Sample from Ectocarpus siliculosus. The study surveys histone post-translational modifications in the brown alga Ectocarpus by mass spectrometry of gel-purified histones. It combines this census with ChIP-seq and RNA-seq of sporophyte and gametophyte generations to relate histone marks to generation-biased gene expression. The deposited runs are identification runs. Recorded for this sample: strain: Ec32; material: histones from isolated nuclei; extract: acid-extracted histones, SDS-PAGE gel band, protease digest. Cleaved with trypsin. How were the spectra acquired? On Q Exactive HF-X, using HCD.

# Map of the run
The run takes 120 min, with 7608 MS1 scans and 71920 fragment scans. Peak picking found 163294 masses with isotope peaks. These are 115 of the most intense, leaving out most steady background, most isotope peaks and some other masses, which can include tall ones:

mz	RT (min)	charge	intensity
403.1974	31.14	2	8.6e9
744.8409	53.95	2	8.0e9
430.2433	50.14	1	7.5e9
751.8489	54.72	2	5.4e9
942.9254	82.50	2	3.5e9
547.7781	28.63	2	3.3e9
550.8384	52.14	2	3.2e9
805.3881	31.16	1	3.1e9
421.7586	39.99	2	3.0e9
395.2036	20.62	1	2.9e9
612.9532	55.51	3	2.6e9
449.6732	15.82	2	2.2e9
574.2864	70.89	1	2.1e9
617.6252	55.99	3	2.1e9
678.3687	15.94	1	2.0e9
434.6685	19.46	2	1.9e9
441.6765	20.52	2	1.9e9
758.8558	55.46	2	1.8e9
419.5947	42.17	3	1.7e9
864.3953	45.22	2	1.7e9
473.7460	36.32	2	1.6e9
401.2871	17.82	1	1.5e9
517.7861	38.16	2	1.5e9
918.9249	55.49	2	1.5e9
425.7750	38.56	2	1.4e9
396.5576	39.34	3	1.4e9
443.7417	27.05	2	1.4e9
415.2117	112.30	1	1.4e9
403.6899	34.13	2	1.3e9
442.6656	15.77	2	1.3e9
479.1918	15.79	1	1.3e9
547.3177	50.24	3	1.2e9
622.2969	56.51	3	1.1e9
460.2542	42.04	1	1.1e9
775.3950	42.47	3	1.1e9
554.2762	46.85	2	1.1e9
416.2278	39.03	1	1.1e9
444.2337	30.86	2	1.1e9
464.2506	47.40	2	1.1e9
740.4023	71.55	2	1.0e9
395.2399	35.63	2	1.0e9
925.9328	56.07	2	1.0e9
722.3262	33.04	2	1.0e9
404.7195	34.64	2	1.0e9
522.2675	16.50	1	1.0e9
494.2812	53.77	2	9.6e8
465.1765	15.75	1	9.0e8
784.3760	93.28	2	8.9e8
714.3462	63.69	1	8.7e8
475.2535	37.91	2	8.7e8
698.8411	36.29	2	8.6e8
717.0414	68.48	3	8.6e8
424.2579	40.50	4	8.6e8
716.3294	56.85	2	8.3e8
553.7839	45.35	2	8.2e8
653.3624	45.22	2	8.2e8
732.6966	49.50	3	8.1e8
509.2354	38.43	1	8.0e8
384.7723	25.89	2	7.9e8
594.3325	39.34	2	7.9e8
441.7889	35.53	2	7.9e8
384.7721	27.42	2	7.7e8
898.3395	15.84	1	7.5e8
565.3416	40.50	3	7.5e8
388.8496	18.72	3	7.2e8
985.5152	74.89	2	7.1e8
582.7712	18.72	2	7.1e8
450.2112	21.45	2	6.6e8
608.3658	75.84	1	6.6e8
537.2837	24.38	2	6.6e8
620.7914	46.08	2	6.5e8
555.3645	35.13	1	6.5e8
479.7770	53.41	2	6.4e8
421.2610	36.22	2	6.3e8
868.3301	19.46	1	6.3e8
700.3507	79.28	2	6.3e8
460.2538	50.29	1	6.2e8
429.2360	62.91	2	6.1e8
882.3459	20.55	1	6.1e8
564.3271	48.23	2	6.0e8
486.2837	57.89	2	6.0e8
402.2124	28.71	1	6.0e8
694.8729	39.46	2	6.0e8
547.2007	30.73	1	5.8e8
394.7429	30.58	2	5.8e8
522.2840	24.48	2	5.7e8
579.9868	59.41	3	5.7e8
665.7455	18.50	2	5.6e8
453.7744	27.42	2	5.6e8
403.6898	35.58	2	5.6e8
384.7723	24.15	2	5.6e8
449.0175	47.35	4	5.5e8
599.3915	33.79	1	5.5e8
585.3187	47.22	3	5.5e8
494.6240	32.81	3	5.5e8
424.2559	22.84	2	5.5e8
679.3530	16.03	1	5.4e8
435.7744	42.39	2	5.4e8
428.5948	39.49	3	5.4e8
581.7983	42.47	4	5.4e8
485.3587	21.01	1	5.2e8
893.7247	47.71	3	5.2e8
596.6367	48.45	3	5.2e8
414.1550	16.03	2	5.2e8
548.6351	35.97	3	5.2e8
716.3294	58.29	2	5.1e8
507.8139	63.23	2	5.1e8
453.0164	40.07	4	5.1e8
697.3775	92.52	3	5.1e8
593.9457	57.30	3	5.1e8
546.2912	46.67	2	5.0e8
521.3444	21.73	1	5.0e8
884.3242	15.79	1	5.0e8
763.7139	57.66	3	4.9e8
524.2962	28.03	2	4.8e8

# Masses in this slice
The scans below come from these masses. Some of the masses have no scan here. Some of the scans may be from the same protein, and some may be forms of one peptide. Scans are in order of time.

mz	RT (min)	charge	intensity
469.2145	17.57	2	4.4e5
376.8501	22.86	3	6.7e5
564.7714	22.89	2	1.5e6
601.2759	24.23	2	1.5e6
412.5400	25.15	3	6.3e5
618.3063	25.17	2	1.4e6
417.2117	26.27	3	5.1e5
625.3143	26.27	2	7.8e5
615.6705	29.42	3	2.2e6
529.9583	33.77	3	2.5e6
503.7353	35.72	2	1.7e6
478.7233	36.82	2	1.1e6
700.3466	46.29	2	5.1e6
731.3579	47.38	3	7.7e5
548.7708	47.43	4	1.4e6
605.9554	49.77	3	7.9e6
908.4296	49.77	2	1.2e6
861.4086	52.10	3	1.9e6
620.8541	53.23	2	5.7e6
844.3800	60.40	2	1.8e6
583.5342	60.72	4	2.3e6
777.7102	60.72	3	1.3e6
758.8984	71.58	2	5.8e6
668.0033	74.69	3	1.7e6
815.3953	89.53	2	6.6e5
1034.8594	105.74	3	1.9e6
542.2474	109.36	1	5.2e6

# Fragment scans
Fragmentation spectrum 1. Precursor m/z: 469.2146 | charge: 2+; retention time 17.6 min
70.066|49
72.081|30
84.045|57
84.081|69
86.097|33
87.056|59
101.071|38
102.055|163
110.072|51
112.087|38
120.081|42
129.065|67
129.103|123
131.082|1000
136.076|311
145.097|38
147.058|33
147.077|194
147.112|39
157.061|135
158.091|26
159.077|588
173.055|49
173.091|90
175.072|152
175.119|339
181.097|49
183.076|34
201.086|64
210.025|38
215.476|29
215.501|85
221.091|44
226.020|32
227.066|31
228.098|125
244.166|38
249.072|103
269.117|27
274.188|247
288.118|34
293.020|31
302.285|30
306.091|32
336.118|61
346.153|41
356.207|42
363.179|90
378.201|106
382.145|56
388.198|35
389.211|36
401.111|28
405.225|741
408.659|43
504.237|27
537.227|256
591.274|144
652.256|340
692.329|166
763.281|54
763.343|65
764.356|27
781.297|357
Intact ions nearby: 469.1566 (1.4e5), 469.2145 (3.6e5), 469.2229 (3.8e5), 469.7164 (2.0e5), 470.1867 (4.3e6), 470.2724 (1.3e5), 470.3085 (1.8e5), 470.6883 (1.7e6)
Leading candidate: SSATSDDVR
Probability: 0.99
What each peak is: 175.119 y1, 274.188 y2, 147.077 a2, 692.329 y6, 175.072 b2, 591.274 y5, 157.061 b2-H2O, 228.098 b3-H2O, 763.343 y7, 112.087 imm R-NH3, 389.211 y3, 72.081 imm V, 504.237 y4, 158.091 y1-NH3

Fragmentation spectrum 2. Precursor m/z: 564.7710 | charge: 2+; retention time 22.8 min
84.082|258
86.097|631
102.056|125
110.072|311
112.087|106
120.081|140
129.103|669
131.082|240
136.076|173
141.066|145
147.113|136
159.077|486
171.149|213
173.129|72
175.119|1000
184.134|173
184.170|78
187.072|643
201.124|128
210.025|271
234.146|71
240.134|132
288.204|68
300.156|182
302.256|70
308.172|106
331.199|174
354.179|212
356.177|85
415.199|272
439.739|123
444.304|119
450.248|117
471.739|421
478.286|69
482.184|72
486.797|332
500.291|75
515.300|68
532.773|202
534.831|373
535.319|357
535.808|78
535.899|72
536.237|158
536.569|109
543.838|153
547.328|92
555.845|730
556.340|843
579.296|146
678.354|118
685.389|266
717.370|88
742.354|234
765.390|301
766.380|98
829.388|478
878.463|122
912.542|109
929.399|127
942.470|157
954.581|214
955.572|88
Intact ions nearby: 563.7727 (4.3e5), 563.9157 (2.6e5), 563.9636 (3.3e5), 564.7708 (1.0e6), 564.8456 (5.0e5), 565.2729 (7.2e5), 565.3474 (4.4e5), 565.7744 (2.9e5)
Leading candidate: GELSYEM(ox)KR
Probability: 0.99
What each peak is: 175.119 y1, 187.072 b2, 86.097 imm L/I, 159.077 a2, 829.388 y6, 471.739 y7++, 765.390 y6-CH4SO, 415.199 y6++, 84.082 imm K-NH3, 742.354 y5, 532.773 parent-CH4SO++, 300.156 b3, 136.076 imm Y, 942.470 y7, 579.296 y4, 102.056 imm E, 439.739 y7-CH4SO++, 678.354 y5-CH4SO, 450.248 y3, 112.087 imm R-NH3

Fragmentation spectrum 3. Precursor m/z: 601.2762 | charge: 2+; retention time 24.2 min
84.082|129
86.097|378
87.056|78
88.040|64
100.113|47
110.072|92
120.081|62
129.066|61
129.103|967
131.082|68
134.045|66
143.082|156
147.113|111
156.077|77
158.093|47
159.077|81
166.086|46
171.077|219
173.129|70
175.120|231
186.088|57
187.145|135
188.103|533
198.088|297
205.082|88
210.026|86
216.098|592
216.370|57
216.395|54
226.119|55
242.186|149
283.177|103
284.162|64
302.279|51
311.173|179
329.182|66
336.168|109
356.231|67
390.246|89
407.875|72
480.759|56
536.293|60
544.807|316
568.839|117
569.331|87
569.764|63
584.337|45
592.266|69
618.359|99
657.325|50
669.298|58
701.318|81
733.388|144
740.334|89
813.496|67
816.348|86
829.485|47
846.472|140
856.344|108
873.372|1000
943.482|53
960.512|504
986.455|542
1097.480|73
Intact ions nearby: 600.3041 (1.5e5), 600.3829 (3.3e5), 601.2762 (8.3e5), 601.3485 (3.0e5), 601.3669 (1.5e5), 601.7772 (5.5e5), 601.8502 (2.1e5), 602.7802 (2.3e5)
Leading candidate: NTIGDRPENAD
Probability: 0.99
What each peak is: 873.372 y8, 216.098 b2, 986.455 y9, 188.103 a2, 86.097 imm L/I, 198.088 b2-H2O, 311.173 b3-H2O, 856.344 y8-NH3, 205.082 y2, 816.348 y7, 701.318 y6, 87.056 a1, 592.266 parent-H2O++, 329.182 b3, 134.045 y1, 88.040 imm D, 186.088 int. NA, 657.325 b6, 158.093 int. NA-CO

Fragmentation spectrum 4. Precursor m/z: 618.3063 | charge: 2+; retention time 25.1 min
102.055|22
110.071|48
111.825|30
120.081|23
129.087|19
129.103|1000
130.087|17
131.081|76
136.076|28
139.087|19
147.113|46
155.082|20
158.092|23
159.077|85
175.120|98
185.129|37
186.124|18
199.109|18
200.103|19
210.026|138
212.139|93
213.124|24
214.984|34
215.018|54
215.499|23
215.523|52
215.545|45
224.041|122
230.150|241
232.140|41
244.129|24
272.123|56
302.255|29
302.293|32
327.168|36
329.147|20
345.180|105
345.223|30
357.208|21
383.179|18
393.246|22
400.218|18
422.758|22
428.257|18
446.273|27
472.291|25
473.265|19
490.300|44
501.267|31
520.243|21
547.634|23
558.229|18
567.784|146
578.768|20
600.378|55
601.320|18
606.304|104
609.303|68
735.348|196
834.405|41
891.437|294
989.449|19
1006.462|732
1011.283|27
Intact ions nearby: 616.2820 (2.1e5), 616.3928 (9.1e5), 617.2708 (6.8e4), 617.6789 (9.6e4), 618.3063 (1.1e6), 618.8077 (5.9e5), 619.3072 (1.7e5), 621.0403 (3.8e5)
Leading candidate: TKDGVEC(cam)TLGR
Probability: 0.99
What each peak is: 1006.462 y9, 891.437 y8, 230.150 b2, 735.348 y6, 567.784 y10++, 345.180 b3, 606.304 y5, 175.120 y1, 212.139 b2-H2O, 609.303 parent-H2O++, 272.123 int. DGV, 834.405 y7, 232.140 y2, 327.168 b3-H2O, 501.267 b5, 345.223 y3, 446.273 y4, 244.129 int. KD, 213.124 b2-NH3, 158.092 y1-NH3, 102.055 imm E, 989.449 y9-NH3, 400.218 int. KDGV, 428.257 y4-H2O

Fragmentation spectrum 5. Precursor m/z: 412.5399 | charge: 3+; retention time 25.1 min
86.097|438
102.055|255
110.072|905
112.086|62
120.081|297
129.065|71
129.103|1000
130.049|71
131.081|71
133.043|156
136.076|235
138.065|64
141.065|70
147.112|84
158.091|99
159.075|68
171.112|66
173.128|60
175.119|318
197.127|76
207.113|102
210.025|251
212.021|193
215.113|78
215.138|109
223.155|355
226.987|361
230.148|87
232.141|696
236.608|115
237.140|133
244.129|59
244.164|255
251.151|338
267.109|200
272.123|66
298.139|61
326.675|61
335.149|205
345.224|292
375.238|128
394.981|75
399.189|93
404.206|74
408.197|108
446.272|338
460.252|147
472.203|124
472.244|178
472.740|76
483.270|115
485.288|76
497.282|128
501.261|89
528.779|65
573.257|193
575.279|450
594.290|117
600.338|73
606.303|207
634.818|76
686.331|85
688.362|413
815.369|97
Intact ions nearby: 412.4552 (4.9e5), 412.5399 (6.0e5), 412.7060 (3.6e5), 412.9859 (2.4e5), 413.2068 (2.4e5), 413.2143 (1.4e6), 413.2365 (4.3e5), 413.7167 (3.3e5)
Same neutral mass as scan 4, at another charge and at about the same time. Shared peaks include scan 4's b2, y1, y2, y3, y4 and y5.
Leading candidate: TKDGVEC(cam)TLGR
Probability: 0.99
What each peak is: 232.141 y2, 86.097 imm L/I, 446.272 y4, 175.119 y1, 345.224 y3, 102.055 imm E, 606.303 y5, 133.043 imm C(cam), 158.091 y1-NH3, 230.148 b2, 215.113 y2-NH3, 272.123 int. DGV, 112.086 imm R-NH3

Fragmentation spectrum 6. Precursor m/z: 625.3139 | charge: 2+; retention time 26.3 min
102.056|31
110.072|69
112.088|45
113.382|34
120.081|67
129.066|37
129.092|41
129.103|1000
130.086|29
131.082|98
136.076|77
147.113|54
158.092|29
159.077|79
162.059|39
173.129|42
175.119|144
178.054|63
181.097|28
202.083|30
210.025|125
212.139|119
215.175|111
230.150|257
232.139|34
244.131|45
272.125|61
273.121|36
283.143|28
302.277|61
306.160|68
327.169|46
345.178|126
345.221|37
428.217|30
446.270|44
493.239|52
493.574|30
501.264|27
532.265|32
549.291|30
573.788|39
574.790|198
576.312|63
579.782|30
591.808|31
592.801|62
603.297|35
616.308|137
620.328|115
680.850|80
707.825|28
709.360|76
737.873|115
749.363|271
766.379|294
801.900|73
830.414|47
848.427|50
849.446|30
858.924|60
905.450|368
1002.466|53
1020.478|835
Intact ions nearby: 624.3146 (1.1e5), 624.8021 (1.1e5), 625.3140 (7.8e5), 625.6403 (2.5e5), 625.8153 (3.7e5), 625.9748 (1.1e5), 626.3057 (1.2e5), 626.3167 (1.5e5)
Relative to scan 4, the neutral mass is about 14.02 Da heavier. Shared peaks include scan 4's b2, b3, b5, y1, y2, y3 and y4. Shifted by that mass, divided by the ion's charge: scan 4's y6 to 749.363, y7 to 848.427, y8 to 905.450, y9 to 1020.478, y10++ to 574.790.
Leading candidate: TKDGVE(me)C(cam)TLGR
Probability: 0.95
What each peak is: 1020.478 y9, 905.450 y8, 749.363 y6, 230.150 b2, 574.790 y10++, 175.119 y1, 616.308 parent-H2O++, 345.178 b3, 212.139 b2-H2O, 272.125 int. DGV, 1002.466 y9-H2O, 848.427 y7, 830.414 y7-H2O, 327.169 b3-H2O, 112.088 imm R-NH3, 244.131 int. KD, 446.270 y4, 345.221 y3, 232.139 y2, 158.092 y1-NH3, 501.264 b5

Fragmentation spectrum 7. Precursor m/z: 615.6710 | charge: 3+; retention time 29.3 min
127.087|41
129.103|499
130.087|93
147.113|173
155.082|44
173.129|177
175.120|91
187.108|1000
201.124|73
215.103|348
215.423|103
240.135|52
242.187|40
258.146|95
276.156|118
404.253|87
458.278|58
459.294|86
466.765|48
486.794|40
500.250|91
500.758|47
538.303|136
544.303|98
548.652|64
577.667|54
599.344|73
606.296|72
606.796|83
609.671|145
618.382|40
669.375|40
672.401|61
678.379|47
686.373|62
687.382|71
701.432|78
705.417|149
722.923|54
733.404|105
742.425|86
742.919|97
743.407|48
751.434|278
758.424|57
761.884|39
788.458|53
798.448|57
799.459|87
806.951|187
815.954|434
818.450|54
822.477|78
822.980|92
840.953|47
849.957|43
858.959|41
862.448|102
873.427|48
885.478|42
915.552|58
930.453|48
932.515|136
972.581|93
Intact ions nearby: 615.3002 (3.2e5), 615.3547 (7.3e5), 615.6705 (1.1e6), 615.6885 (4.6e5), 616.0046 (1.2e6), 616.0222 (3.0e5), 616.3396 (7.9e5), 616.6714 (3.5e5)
Leading candidate: DVEGTKDKGPLSTLKEK
Probability: 0.99
What each peak is: 187.108 a2, 129.103 y1-H2O, 815.954 y15++, 215.103 b2, 751.434 y14++, 806.951 y15-H2O++, 173.129 int. LS-CO, 147.113 y1, 705.417 y6, 609.671 parent-H2O+++, 276.156 y2, 544.303 y15+++, 742.919 y14-NH3++, 258.146 y2-H2O, 130.087 y1-NH3, 972.581 y9, 404.253 y3, 742.425 y14-H2O++, 201.124 int. LS, 599.344 y11-H2O++, 672.401 y12++, 915.552 y8, 458.278 y8++, 722.923 y13++, 873.427 b8, 930.453 b9, 840.953 b16-H2O++, 155.082 int. GP, 849.957 b16++, 127.087 int. GP-CO, 618.382 y5, 486.794 y9++, 242.187 int. LK

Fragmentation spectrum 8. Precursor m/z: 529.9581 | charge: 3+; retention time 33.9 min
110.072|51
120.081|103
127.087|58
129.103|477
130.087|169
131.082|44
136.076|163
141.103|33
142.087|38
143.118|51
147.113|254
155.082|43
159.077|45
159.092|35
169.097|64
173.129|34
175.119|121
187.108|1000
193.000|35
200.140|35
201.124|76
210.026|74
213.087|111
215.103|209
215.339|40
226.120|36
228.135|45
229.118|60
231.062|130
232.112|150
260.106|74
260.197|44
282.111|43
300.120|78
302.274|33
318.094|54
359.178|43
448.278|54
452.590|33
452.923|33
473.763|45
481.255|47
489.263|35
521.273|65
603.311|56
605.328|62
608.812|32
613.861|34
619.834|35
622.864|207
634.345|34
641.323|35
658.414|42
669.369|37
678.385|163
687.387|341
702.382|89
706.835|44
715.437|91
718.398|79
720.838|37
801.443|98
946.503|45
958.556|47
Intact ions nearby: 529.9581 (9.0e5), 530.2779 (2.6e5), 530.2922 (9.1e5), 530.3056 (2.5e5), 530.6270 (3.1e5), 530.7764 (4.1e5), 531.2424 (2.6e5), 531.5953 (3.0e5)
Compared with scan 7, this peptide measures about 257.14 Da lighter. The peaks in common include that scan's b2 and y1. Moved by the same mass, divided by the ion's charge: that scan's y6 to 448.278 (y4 here), y8 to 658.414 (y6 here), y9 to 715.437 (y7 here), y14++ to 622.864 (y12++ here), y15++ to 687.387 (y13++ here).
Leading candidate: DVEGTKDKGPLSTLK
Probability: 0.99
What each peak is: 187.108 a2, 129.103 y1-H2O, 687.387 y13++, 147.113 y1, 215.103 b2, 622.864 y12++, 130.087 y1-NH3, 678.385 y13-H2O++, 715.437 y7, 201.124 int. LS, 229.118 int. VE, 127.087 int. GP-CO, 448.278 y4, 958.556 y9, 159.077 int. GT, 260.197 y2, 131.082 int. GT-CO, 155.082 int. GP, 658.414 y6, 613.861 y12-H2O++, 173.129 int. LS-CO

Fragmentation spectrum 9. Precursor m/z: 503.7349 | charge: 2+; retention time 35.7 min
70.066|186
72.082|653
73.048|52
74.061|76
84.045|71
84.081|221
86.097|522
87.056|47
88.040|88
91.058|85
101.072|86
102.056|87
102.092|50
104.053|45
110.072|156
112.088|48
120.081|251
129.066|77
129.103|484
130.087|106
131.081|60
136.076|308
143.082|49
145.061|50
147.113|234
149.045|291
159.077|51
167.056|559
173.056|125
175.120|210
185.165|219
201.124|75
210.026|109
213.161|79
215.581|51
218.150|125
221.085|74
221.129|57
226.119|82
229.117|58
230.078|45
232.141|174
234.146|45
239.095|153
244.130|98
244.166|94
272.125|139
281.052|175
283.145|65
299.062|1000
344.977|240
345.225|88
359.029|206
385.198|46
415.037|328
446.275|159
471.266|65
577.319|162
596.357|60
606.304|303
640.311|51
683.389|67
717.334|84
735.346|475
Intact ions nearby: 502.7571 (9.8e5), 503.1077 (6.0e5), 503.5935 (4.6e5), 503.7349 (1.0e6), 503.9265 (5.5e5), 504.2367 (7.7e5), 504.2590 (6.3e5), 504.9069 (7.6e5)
Against scan 5, the neutral mass is about 229.14 Da lighter. The peaks in common include scan 5's y1, y2, y3, y4 and y5.
Leading candidate: DGVEC(cam)TLGR
Probability: 0.99
What each peak is: 72.082 imm V, 86.097 imm L/I, 735.346 y6, 606.304 y5, 175.120 y1, 232.141 y2, 446.275 y4, 272.125 b3, 173.056 b2, 244.130 a3, 88.040 a1, 345.225 y3, 102.056 imm E, 717.334 y6-H2O, 74.061 imm T, 84.045 imm E-H2O, 145.061 a2, 112.088 imm R-NH3

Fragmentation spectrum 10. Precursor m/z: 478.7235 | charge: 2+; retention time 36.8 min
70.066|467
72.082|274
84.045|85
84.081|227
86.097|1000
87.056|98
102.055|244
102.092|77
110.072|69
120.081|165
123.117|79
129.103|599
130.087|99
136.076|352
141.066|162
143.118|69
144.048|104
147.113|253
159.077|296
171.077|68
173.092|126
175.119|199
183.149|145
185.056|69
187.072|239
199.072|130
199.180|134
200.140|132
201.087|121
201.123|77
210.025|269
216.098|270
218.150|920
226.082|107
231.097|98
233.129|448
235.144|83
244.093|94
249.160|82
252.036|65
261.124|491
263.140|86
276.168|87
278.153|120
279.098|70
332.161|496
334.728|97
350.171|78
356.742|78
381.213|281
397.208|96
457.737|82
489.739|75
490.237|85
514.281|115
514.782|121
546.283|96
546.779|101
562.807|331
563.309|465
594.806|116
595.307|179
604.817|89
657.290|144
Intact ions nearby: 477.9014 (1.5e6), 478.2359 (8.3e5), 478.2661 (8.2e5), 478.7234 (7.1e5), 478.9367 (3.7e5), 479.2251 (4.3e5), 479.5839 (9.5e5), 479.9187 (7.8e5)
Against scan 2, this peptide measures about 172.09 Da lighter. Recurring here: scan 2's b2. Moved by the same mass: that scan's y3 to 278.153 (y2 here), y6 to 657.290 (y5 here).
Leading candidate: GELSYEMK
Probability: 0.95
What each peak is: 86.097 imm L/I, 129.103 y1-H2O, 261.124 y2-NH3, 136.076 imm Y, 159.077 a2, 147.113 y1, 102.055 imm E, 187.072 b2, 84.081 imm K-NH3, 657.290 y5, 278.153 y2, 130.087 y1-NH3, 84.045 imm E-H2O

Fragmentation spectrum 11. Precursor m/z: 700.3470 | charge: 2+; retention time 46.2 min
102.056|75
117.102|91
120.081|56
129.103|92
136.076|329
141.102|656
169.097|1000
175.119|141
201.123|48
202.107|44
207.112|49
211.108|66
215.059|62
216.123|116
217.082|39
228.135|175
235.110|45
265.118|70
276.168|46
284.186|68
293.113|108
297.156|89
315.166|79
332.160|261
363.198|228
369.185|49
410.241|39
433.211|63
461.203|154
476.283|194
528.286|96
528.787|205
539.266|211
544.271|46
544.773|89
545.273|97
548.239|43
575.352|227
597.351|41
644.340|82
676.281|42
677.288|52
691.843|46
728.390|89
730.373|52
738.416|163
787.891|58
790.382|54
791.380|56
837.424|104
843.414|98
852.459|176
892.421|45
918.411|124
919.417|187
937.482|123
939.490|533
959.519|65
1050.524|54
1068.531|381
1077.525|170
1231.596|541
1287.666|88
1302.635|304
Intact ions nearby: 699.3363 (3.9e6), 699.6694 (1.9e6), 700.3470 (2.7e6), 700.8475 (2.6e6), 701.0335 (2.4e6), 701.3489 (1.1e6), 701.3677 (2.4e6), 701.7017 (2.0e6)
Leading candidate: PAYESNYVISTR
Probability: 0.99
What each peak is: 169.097 b2, 141.102 a2, 1231.596 y10, 939.490 y8, 1068.531 y9, 136.076 imm Y, 1302.635 y11, 332.160 b3, 363.198 y3, 575.352 y5, 476.283 y4, 852.459 y7, 738.416 y6, 461.203 b4, 175.119 y1, 293.113 int. YE, 102.056 imm E, 265.118 int. YE-CO, 433.211 a4, 1050.524 y9-H2O, 207.112 int. AY-CO, 201.123 int. IS, 276.168 y2, 235.110 int. AY, 548.239 b5, 217.082 int. ES

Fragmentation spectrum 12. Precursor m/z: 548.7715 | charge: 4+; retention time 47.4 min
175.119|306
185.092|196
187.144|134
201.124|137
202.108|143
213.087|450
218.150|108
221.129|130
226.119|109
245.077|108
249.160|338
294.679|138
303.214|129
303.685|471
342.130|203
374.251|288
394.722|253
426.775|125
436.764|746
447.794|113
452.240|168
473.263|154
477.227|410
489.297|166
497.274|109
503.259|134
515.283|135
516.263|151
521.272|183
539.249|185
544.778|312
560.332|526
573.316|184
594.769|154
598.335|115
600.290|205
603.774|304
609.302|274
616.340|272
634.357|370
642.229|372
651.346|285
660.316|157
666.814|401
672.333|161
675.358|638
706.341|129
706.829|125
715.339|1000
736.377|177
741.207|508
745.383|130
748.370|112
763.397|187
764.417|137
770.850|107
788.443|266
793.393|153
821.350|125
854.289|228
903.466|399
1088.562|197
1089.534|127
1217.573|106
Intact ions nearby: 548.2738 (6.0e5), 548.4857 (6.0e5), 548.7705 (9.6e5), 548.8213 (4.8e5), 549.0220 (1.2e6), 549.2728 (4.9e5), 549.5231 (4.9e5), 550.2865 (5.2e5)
Leading candidate: FTKGSIEPDEGQDLDAWRK
Probability: 0.99
What each peak is: 715.339 y12++, 675.358 y5, 560.332 y4, 213.087 int. PD, 477.227 y12+++, 666.814 y11++, 903.466 y7, 634.357 b6, 544.778 y9++, 609.302 y10++, 616.340 b6-H2O, 788.443 y6, 394.722 y6++, 600.290 y10-H2O++, 342.130 int. EPD, 1088.562 y9, 185.092 int. PD-CO, 763.397 b7, 521.272 b5, 452.240 y7++, 489.297 y3, 516.263 y8++, 201.124 int. SI, 503.259 b5-H2O, 221.129 a2, 745.383 b7-H2O, 706.341 y12-H2O++, 303.214 y2, 706.829 y12-NH3++, 245.077 int. DE, 770.850 y13-H2O++, 1217.573 y10

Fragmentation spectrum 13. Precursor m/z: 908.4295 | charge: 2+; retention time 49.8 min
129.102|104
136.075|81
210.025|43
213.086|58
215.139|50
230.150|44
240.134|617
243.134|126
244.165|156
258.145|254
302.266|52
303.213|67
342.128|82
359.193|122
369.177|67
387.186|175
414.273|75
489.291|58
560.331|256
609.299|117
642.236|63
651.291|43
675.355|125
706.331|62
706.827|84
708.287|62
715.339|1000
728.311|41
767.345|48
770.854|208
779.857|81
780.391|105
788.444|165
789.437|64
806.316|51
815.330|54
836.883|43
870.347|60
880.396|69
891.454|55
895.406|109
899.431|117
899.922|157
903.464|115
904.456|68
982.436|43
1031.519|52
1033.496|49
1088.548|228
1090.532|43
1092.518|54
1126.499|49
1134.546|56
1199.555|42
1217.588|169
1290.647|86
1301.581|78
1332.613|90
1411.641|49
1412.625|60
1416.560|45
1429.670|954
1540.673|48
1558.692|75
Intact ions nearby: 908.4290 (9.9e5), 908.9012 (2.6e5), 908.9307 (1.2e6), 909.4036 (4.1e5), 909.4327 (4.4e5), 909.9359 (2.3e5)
Against scan 12, this peptide measures about 376.21 Da lighter. Shared peaks include scan 12's y4, y5, y6, y7, y9, y10, y10++ and y12++. Shifted by that mass: that scan's b6 to 258.145 (b3 here), b7 to 387.186 (b4 here).
Leading candidate: GSIEPDEGQDLDAWRK
Probability: 0.99
What each peak is: 715.339 y12++, 1429.670 y12, 240.134 b3-H2O, 560.331 y4, 258.145 b3, 1088.548 y9, 770.854 y13-H2O++, 387.186 b4, 1217.588 y10, 788.444 y6, 899.922 parent-NH3++, 243.134 int. IE, 675.355 y5, 359.193 a4, 609.299 y10++, 899.431 parent-H2O++, 903.464 y7, 129.102 y1-H2O, 1332.613 y11, 706.827 y12-NH3++, 342.128 int. EPD, 779.857 y13++, 1558.692 y13, 303.213 y2, 369.177 b4-H2O, 642.236 int. PDEGQD, 706.331 y12-H2O++, 1412.625 y12-NH3, 213.086 int. PD, 489.291 y3, 1031.519 y8, 215.139 int. IE-CO, 1411.641 y12-H2O, 230.150 a3, 728.311 b7

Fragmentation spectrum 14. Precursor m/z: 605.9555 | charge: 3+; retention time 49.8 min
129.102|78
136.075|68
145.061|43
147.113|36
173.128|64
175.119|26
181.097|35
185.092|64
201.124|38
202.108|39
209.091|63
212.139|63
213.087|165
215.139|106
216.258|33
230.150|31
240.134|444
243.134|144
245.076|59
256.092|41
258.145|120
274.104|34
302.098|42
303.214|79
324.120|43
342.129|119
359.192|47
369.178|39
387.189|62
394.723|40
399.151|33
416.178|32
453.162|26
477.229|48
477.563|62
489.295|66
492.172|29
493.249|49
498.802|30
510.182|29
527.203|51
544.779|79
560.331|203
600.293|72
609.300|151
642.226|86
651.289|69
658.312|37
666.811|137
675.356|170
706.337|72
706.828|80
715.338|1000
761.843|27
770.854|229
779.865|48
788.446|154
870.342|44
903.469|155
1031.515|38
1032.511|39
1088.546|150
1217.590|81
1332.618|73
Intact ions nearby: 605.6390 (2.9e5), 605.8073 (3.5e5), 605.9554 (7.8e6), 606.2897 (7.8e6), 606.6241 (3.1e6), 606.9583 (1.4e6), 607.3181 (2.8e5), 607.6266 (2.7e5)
The same neutral mass as scan 13, in a different charge state and at about the same time. Recurring here: scan 13's y7, y8, y9, y10, y10++, y11, y12++ and y13++.
Leading candidate: GSIEPDEGQDLDAWRK
Probability: 0.99
What each peak is: 715.338 y12++, 240.134 b3-H2O, 770.854 y13-H2O++, 560.331 y4, 675.356 y5, 213.087 int. PD, 903.469 y7, 788.446 y6, 609.300 y10++, 1088.546 y9, 243.134 int. IE, 666.811 y11++, 258.145 b3, 342.129 int. EPD, 215.139 int. IE-CO, 1217.590 y10, 706.828 y12-NH3++, 303.214 y2, 544.779 y9++, 129.102 y1-H2O, 1332.618 y11, 600.293 y10-H2O++, 706.337 y12-H2O++, 489.295 y3, 173.128 int. SI-CO, 185.092 int. PD-CO, 387.189 b4, 245.076 int. DE, 779.865 y13++, 359.192 a4, 324.120 int. EPD-H2O, 145.061 b2, 302.098 int. DEG, 394.723 y6++, 369.178 b4-H2O, 1032.511 y8 M+1, 201.124 int. SI, 1031.515 y8, 147.113 y1, 399.151 int. PDEG, 230.150 a3

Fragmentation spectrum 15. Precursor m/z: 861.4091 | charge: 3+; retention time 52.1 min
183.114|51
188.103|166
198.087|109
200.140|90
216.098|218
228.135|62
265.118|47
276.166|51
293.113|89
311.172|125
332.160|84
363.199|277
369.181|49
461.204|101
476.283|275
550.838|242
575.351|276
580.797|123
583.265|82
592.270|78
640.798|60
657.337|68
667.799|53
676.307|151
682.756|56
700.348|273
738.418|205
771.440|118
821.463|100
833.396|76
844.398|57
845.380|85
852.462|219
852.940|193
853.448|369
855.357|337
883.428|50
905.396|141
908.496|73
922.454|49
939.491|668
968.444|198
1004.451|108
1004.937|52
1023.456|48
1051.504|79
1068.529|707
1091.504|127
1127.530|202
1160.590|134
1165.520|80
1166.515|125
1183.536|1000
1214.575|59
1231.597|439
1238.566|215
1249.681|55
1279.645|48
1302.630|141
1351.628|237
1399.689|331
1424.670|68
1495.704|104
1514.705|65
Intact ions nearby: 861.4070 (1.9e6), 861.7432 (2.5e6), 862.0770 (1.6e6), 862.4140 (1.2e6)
Relative to scan 11, this peptide measures about 1182.53 Da heavier. Recurring here: scan 11's y4, y5, y6, y7, y8, y9, y10 and y11. Shifted by that mass: scan 11's b2 to 1351.628 (b13 here), b3 to 1514.705 (b14 here).
Leading candidate: NTIGDRPENADPAYESNYVISTR
Probability: 0.99
What each peak is: 1183.536 b11, 1068.529 y9, 939.491 y8, 1231.597 y10, 1399.689 y12, 363.199 y3, 575.351 y5, 476.283 y4, 700.348 y12++, 1351.628 b13, 852.462 y7, 216.098 b2, 738.418 y6, 1127.530 y20++, 188.103 a2, 1302.630 y11, 311.172 b3-H2O, 1166.515 b11-NH3, 198.087 b2-H2O, 461.204 int. PAYE, 293.113 int. YE, 332.160 int. PAY, 583.265 b11-H2O++, 1165.520 b11-H2O, 1051.504 y9-NH3, 592.270 b11++, 657.337 b6, 1514.705 b14, 640.798 b12++, 1214.575 y10-NH3, 667.799 b13-NH3++, 276.166 y2, 883.428 b8, 369.181 b4-NH3, 922.454 y8-NH3, 265.118 int. YE-CO

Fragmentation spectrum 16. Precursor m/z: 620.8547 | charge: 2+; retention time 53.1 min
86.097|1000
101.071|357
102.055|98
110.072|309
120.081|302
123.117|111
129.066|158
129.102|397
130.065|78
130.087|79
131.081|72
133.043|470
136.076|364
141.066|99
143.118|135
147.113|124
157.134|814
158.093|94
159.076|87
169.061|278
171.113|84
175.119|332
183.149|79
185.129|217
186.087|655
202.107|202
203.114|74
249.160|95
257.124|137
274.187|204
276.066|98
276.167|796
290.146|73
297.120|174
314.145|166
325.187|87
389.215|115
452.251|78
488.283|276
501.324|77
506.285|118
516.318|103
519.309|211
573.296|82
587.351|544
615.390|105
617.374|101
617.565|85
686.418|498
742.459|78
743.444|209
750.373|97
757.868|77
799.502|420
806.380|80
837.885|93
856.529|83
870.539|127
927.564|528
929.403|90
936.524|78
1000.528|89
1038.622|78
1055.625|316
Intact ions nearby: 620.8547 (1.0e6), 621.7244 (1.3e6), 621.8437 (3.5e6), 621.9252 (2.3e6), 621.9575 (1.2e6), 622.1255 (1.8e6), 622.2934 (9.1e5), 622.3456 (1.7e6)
Leading candidate: GQQGALVVVDRV
Probability: 0.99
What each peak is: 86.097 imm L/I, 157.134 int. AL-CO, 186.087 b2, 587.351 y5, 927.564 y9, 686.418 y6, 799.502 y7, 101.071 imm Q, 1055.625 y10, 169.061 b2-NH3, 488.283 y4, 185.129 int. AL, 519.309 y10-H2O++, 274.187 y2, 297.120 b3-NH3, 314.145 b3, 129.066 int. GA, 257.124 int. QQ, 870.539 y8, 389.215 y3, 158.093 a2

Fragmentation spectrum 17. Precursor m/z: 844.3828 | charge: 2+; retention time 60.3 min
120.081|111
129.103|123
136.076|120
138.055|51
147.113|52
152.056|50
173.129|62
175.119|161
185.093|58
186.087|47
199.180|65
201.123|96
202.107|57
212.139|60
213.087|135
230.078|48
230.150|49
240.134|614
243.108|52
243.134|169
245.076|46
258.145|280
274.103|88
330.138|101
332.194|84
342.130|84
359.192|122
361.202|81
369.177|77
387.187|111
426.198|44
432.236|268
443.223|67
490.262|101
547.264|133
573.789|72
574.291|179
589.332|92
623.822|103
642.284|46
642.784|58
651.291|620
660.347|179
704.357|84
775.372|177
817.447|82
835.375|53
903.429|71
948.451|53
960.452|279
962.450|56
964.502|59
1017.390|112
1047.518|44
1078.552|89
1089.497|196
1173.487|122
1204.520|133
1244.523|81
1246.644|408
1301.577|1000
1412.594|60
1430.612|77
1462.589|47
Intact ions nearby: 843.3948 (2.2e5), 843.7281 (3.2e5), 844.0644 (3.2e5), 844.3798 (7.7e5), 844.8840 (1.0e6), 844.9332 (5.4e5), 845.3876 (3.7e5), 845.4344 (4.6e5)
Compared with scan 13, this peptide measures about 128.09 Da lighter. Shared peaks include scan 13's b3 and b4. Moved by the same mass: that scan's y2 to 175.119 (y1 here), y3 to 361.202 (y2 here), y4 to 432.236 (y3 here), y5 to 547.264 (y4 here), y6 to 660.347 (y5 here).
Leading candidate: GSIEPDEGQDLDAWR
Probability: 0.99
What each peak is: 1301.577 y11, 651.291 y11++, 240.134 b3-H2O, 258.145 b3, 960.452 y8, 432.236 y3, 1089.497 y9, 660.347 y5, 775.372 y6, 243.134 int. IE, 175.119 y1, 213.087 int. PD, 1204.520 y10, 547.264 y4, 359.192 a4, 387.187 b4, 201.123 int. SI, 342.130 int. EPD, 361.202 y2, 369.177 b4-H2O, 1430.612 y12, 903.429 y7, 173.129 int. SI-CO, 185.093 int. PD-CO, 642.784 y11-NH3++, 835.375 parent-H2O++, 230.150 a3, 186.087 int. GQ, 642.284 y11-H2O++, 245.076 int. DE

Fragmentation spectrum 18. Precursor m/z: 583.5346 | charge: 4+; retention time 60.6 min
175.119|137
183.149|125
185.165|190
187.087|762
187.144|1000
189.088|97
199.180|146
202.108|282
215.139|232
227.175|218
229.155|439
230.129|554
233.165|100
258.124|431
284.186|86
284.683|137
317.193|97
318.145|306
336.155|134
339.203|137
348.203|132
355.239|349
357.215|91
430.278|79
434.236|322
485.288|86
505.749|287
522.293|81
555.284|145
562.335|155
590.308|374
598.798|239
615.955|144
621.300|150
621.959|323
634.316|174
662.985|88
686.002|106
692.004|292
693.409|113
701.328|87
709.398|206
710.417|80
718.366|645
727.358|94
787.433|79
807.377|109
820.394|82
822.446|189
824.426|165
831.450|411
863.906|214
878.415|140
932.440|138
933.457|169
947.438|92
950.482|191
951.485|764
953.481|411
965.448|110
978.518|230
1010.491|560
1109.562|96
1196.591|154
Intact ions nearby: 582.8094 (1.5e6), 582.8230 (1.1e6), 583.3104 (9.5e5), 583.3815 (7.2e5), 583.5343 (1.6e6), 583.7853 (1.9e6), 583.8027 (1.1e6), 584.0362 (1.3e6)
Leading candidate: AWPLHSGEWASVGEDFKGTTR
Probability: 0.99
What each peak is: 1010.491 y9, 230.129 a2, 258.124 b2, 621.959 y17+++, 434.236 y4, 692.004 y19+++, 505.749 y9++, 598.798 y11++, 863.906 y16++, 709.398 y6, 634.316 y12++, 824.426 y7, 562.335 y5, 1196.591 y11, 621.300 int. PLHSGE, 555.284 y10++, 878.415 b8, 932.440 y17++, 175.119 y1, 348.203 int. PLH, 1109.562 y10, 727.358 y13++, 820.394 y15++

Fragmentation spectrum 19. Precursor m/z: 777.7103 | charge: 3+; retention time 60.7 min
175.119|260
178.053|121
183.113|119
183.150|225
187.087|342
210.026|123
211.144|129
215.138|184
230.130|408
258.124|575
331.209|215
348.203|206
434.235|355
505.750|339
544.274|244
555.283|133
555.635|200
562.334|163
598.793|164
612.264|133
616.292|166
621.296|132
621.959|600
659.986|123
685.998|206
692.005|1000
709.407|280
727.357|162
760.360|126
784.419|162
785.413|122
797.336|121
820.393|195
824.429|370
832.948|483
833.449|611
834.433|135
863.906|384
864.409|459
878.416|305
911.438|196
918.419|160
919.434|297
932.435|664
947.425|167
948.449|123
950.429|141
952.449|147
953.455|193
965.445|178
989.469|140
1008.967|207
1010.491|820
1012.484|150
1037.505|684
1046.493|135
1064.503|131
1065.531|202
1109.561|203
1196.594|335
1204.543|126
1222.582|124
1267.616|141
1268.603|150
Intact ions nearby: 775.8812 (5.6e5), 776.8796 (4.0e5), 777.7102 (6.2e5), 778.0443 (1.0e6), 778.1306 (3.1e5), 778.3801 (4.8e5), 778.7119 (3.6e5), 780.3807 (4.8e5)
Same neutral mass as scan 18, in a different charge state and at about the same time. Recurring here: that scan's y10++, y11, y11++, y13++, y15++, y16++, y17++ and y19+++.
Leading candidate: AWPLHSGEWASVGEDFKGTTR
Probability: 0.99
What each peak is: 692.005 y19+++, 1010.491 y9, 1037.505 y19++, 932.435 y17++, 258.124 b2, 864.409 y16++ M+1, 230.130 a2, 863.906 y16++, 824.429 y7, 434.235 y4, 505.750 y9++, 1196.594 y11, 878.416 b8, 709.407 y6, 175.119 y1, 183.150 int. PL-CO, 348.203 int. PLH, 1109.561 y10, 820.393 y15++, 598.793 y11++, 562.334 y5, 727.357 y13++, 1267.616 y12, 1046.493 b9-H2O, 555.283 y10++, 621.296 int. PLHSGE, 1064.503 b9, 211.144 int. PL, 1204.543 b11-H2O

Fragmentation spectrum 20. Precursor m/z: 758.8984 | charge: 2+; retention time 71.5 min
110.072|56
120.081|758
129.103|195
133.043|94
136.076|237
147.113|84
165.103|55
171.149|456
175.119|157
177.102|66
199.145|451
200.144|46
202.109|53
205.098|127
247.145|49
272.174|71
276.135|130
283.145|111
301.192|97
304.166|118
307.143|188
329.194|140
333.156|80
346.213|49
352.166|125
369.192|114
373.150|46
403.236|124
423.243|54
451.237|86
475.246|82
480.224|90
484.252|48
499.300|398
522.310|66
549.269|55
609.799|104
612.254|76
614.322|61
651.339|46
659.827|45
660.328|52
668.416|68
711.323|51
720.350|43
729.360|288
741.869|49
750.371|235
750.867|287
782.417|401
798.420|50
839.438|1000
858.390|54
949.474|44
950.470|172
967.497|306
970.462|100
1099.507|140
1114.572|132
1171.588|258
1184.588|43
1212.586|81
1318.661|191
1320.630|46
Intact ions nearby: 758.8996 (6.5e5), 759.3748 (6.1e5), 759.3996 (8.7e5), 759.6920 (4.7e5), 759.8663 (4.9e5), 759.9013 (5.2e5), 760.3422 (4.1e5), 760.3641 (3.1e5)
Leading candidate: VVFGFQGPADGLGPR
Probability: 0.99
What each peak is: 839.438 y9, 120.081 imm F, 171.149 a2, 199.145 b2, 782.417 y8, 499.300 y5, 967.497 y10, 1171.588 y12, 1318.661 y13, 950.470 y10-NH3, 175.119 y1, 329.194 y3, 1114.572 y11, 276.135 int. FQ, 205.098 int. FG, 352.166 int. FGF, 403.236 b4, 304.166 int. VFG, 480.224 int. FGFQ, 451.237 int. VFGF, 475.246 y10-H2O++, 333.156 int. GFQ, 272.174 y2, 177.102 int. FG-CO, 614.322 y6, 549.269 y11-NH3++, 660.328 y13++ M+1, 247.145 int. VF, 346.213 b3, 484.252 y10++, 659.827 y13++

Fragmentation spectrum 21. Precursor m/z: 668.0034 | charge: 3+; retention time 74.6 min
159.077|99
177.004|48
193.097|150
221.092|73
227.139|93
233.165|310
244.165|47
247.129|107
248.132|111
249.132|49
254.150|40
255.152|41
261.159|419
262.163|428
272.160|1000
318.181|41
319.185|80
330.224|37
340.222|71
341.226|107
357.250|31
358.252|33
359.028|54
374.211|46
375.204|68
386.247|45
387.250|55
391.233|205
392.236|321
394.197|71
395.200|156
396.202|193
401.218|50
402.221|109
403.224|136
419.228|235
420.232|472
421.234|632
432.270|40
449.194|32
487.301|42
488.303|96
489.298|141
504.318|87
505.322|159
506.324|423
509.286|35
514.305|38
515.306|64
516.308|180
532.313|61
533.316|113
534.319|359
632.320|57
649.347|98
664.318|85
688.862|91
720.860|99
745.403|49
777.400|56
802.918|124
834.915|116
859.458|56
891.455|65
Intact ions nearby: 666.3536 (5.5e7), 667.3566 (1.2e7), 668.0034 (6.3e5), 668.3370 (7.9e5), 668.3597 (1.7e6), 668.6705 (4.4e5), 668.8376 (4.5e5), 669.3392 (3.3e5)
Leading candidate: GYLDIIYLDEEM(ox)RVTR
Probability: 0.90
What each peak is: 193.097 a2, 802.918 y13-CH4SO++, 834.915 y13++, 720.860 y11++, 688.862 y11-CH4SO++, 664.318 y10++, 221.092 b2, 891.455 y14++, 632.320 y10-CH4SO++, 777.400 y12++, 859.458 y14-CH4SO++, 745.403 y12-CH4SO++, 514.305 y4-NH3

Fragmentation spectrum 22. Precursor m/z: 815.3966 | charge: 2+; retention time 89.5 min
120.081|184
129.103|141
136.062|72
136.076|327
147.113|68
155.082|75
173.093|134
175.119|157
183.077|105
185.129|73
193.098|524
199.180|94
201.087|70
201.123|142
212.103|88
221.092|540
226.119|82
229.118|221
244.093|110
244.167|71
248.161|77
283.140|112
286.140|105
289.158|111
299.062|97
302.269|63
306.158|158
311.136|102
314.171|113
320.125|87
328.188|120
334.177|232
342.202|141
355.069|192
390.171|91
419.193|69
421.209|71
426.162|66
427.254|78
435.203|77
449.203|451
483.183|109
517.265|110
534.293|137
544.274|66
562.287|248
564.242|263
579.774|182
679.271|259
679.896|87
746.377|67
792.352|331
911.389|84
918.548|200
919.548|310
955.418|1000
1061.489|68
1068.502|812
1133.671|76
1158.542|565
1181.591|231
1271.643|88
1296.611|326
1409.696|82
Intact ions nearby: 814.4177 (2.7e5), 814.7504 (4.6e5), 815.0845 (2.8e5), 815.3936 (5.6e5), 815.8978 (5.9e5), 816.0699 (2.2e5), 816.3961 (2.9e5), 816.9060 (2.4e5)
Leading candidate: GYLDIIYLDEEMR
Probability: 0.99
What each peak is: 955.418 y7, 1068.502 y8, 221.092 b2, 193.098 a2, 449.203 b4, 792.352 y6, 136.076 imm Y, 1296.611 y10, 564.242 y4, 679.271 y5, 562.287 b5, 334.177 b3, 1181.591 y9, 229.118 int. LD, 306.158 y2, 175.119 y1, 201.123 int. LD-CO, 342.202 int. LDI, 534.293 a5, 1409.696 y11, 435.203 y3, 421.209 a4, 544.274 b5-H2O

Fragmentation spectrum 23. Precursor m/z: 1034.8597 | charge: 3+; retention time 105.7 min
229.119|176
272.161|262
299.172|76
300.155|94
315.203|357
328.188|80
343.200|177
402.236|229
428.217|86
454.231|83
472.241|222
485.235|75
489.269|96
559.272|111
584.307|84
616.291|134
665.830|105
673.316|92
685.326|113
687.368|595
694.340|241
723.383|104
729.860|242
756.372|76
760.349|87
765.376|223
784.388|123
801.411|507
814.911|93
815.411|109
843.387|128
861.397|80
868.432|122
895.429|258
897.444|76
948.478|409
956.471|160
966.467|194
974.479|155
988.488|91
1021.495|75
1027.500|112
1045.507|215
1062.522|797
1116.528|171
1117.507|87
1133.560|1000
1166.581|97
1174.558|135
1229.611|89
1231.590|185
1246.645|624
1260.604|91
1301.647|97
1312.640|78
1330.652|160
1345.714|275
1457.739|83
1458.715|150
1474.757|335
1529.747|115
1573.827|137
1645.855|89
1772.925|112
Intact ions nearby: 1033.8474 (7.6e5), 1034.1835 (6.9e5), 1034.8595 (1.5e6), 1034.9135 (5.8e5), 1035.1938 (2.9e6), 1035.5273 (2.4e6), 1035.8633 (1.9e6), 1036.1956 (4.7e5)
Leading candidate: SALAESGGSTLAEGVGAAVEVLANFNPTSSPAK
Probability: 0.99
What each peak is: 1133.560 y11, 1062.522 y10, 1246.645 y12, 687.368 y7, 801.411 y8, 948.478 y9, 315.203 y3, 1474.757 y14, 1345.714 y13, 272.161 b3, 402.236 y4, 472.241 b5, 1231.590 b14, 343.200 b4, 229.119 int. VE, 1116.528 y11-NH3, 1330.652 b15, 956.471 b11-H2O, 974.479 b11, 1458.715 b17, 1573.827 y15, 1174.558 b13, 616.291 b7, 843.387 b10-H2O, 784.388 y8-NH3, 1529.747 b18, 1772.925 y18, 1027.500 b12-H2O, 559.272 b6, 489.269 y5, 300.155 int. AVE, 673.316 b8, 1229.611 y12-NH3, 760.349 b9, 454.231 b5-H2O, 1457.739 y14-NH3, 861.397 b10, 328.188 int. VEV, 1312.640 b15-H2O, 299.172 int. LAN

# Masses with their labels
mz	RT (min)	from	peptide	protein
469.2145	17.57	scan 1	SSATSDDVR	Plastid lipid-associated protein/fibrillin conserved domain-containing protein (D7FXJ9)
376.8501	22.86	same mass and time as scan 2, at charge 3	GELSYEM(ox)KR	Plastid lipid-associated protein/fibrillin conserved domain-containing protein (D7FXJ9)
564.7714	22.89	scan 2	GELSYEM(ox)KR	Plastid lipid-associated protein/fibrillin conserved domain-containing protein (D7FXJ9)
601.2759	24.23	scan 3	NTIGDRPENAD	Plastid lipid-associated protein/fibrillin conserved domain-containing protein (D7FXJ9)
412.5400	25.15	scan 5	TKDGVEC(cam)TLGR	Plastid lipid-associated protein/fibrillin conserved domain-containing protein (D7FXJ9)
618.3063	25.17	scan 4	TKDGVEC(cam)TLGR	Plastid lipid-associated protein/fibrillin conserved domain-containing protein (D7FXJ9)
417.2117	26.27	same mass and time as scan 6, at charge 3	TKDGVE(me)C(cam)TLGR	Plastid lipid-associated protein/fibrillin conserved domain-containing protein (D7FXJ9)
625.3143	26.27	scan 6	TKDGVE(me)C(cam)TLGR	Plastid lipid-associated protein/fibrillin conserved domain-containing protein (D7FXJ9)
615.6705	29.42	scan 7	DVEGTKDKGPLSTLKEK	Plastid lipid-associated protein/fibrillin conserved domain-containing protein (D7FXJ9)
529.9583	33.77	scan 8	DVEGTKDKGPLSTLK	Plastid lipid-associated protein/fibrillin conserved domain-containing protein (D7FXJ9)
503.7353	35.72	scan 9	DGVEC(cam)TLGR	Plastid lipid-associated protein/fibrillin conserved domain-containing protein (D7FXJ9)
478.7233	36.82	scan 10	GELSYEMK	Plastid lipid-associated protein/fibrillin conserved domain-containing protein (D7FXJ9)
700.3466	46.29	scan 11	PAYESNYVISTR	Plastid lipid-associated protein/fibrillin conserved domain-containing protein (D7FXJ9)
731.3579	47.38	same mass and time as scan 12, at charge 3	FTKGSIEPDEGQDLDAWRK	Plastid lipid-associated protein/fibrillin conserved domain-containing protein (D7FXJ9)
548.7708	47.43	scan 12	FTKGSIEPDEGQDLDAWRK	Plastid lipid-associated protein/fibrillin conserved domain-containing protein (D7FXJ9)
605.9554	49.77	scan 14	GSIEPDEGQDLDAWRK	Plastid lipid-associated protein/fibrillin conserved domain-containing protein (D7FXJ9)
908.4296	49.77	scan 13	GSIEPDEGQDLDAWRK	Plastid lipid-associated protein/fibrillin conserved domain-containing protein (D7FXJ9)
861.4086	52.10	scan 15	NTIGDRPENADPAYESNYVISTR	Plastid lipid-associated protein/fibrillin conserved domain-containing protein (D7FXJ9)
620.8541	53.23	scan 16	GQQGALVVVDRV	Plastid lipid-associated protein/fibrillin conserved domain-containing protein (D7FXJ9)
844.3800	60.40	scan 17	GSIEPDEGQDLDAWR	Plastid lipid-associated protein/fibrillin conserved domain-containing protein (D7FXJ9)
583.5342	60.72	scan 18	AWPLHSGEWASVGEDFKGTTR	Plastid lipid-associated protein/fibrillin conserved domain-containing protein (D7FXJ9)
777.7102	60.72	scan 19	AWPLHSGEWASVGEDFKGTTR	Plastid lipid-associated protein/fibrillin conserved domain-containing protein (D7FXJ9)
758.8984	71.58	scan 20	VVFGFQGPADGLGPR	Plastid lipid-associated protein/fibrillin conserved domain-containing protein (D7FXJ9)
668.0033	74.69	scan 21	GYLDIIYLDEEM(ox)RVTR	Plastid lipid-associated protein/fibrillin conserved domain-containing protein (D7FXJ9)
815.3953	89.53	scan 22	GYLDIIYLDEEMR	Plastid lipid-associated protein/fibrillin conserved domain-containing protein (D7FXJ9)
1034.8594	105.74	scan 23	SALAESGGSTLAEGVGAAVEVLANFNPTSSPAK	Plastid lipid-associated protein/fibrillin conserved domain-containing protein (D7FXJ9)
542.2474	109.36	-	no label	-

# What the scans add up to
- Scans 1, 2, 3, 4, 5, 6, 7, 8, 9, 10, 11, 12, 13, 14, 15, 16, 17, 18, 19, 20, 21, 22 and 23: 19 peptides of Plastid lipid-associated protein/fibrillin conserved domain-containing protein (Esi_0033_0059, D7FXJ9). These scans cover residues 43-51, 62-126, 146-168, 201-219, 225-241, 249-272 and 276-303 of its 303 residues.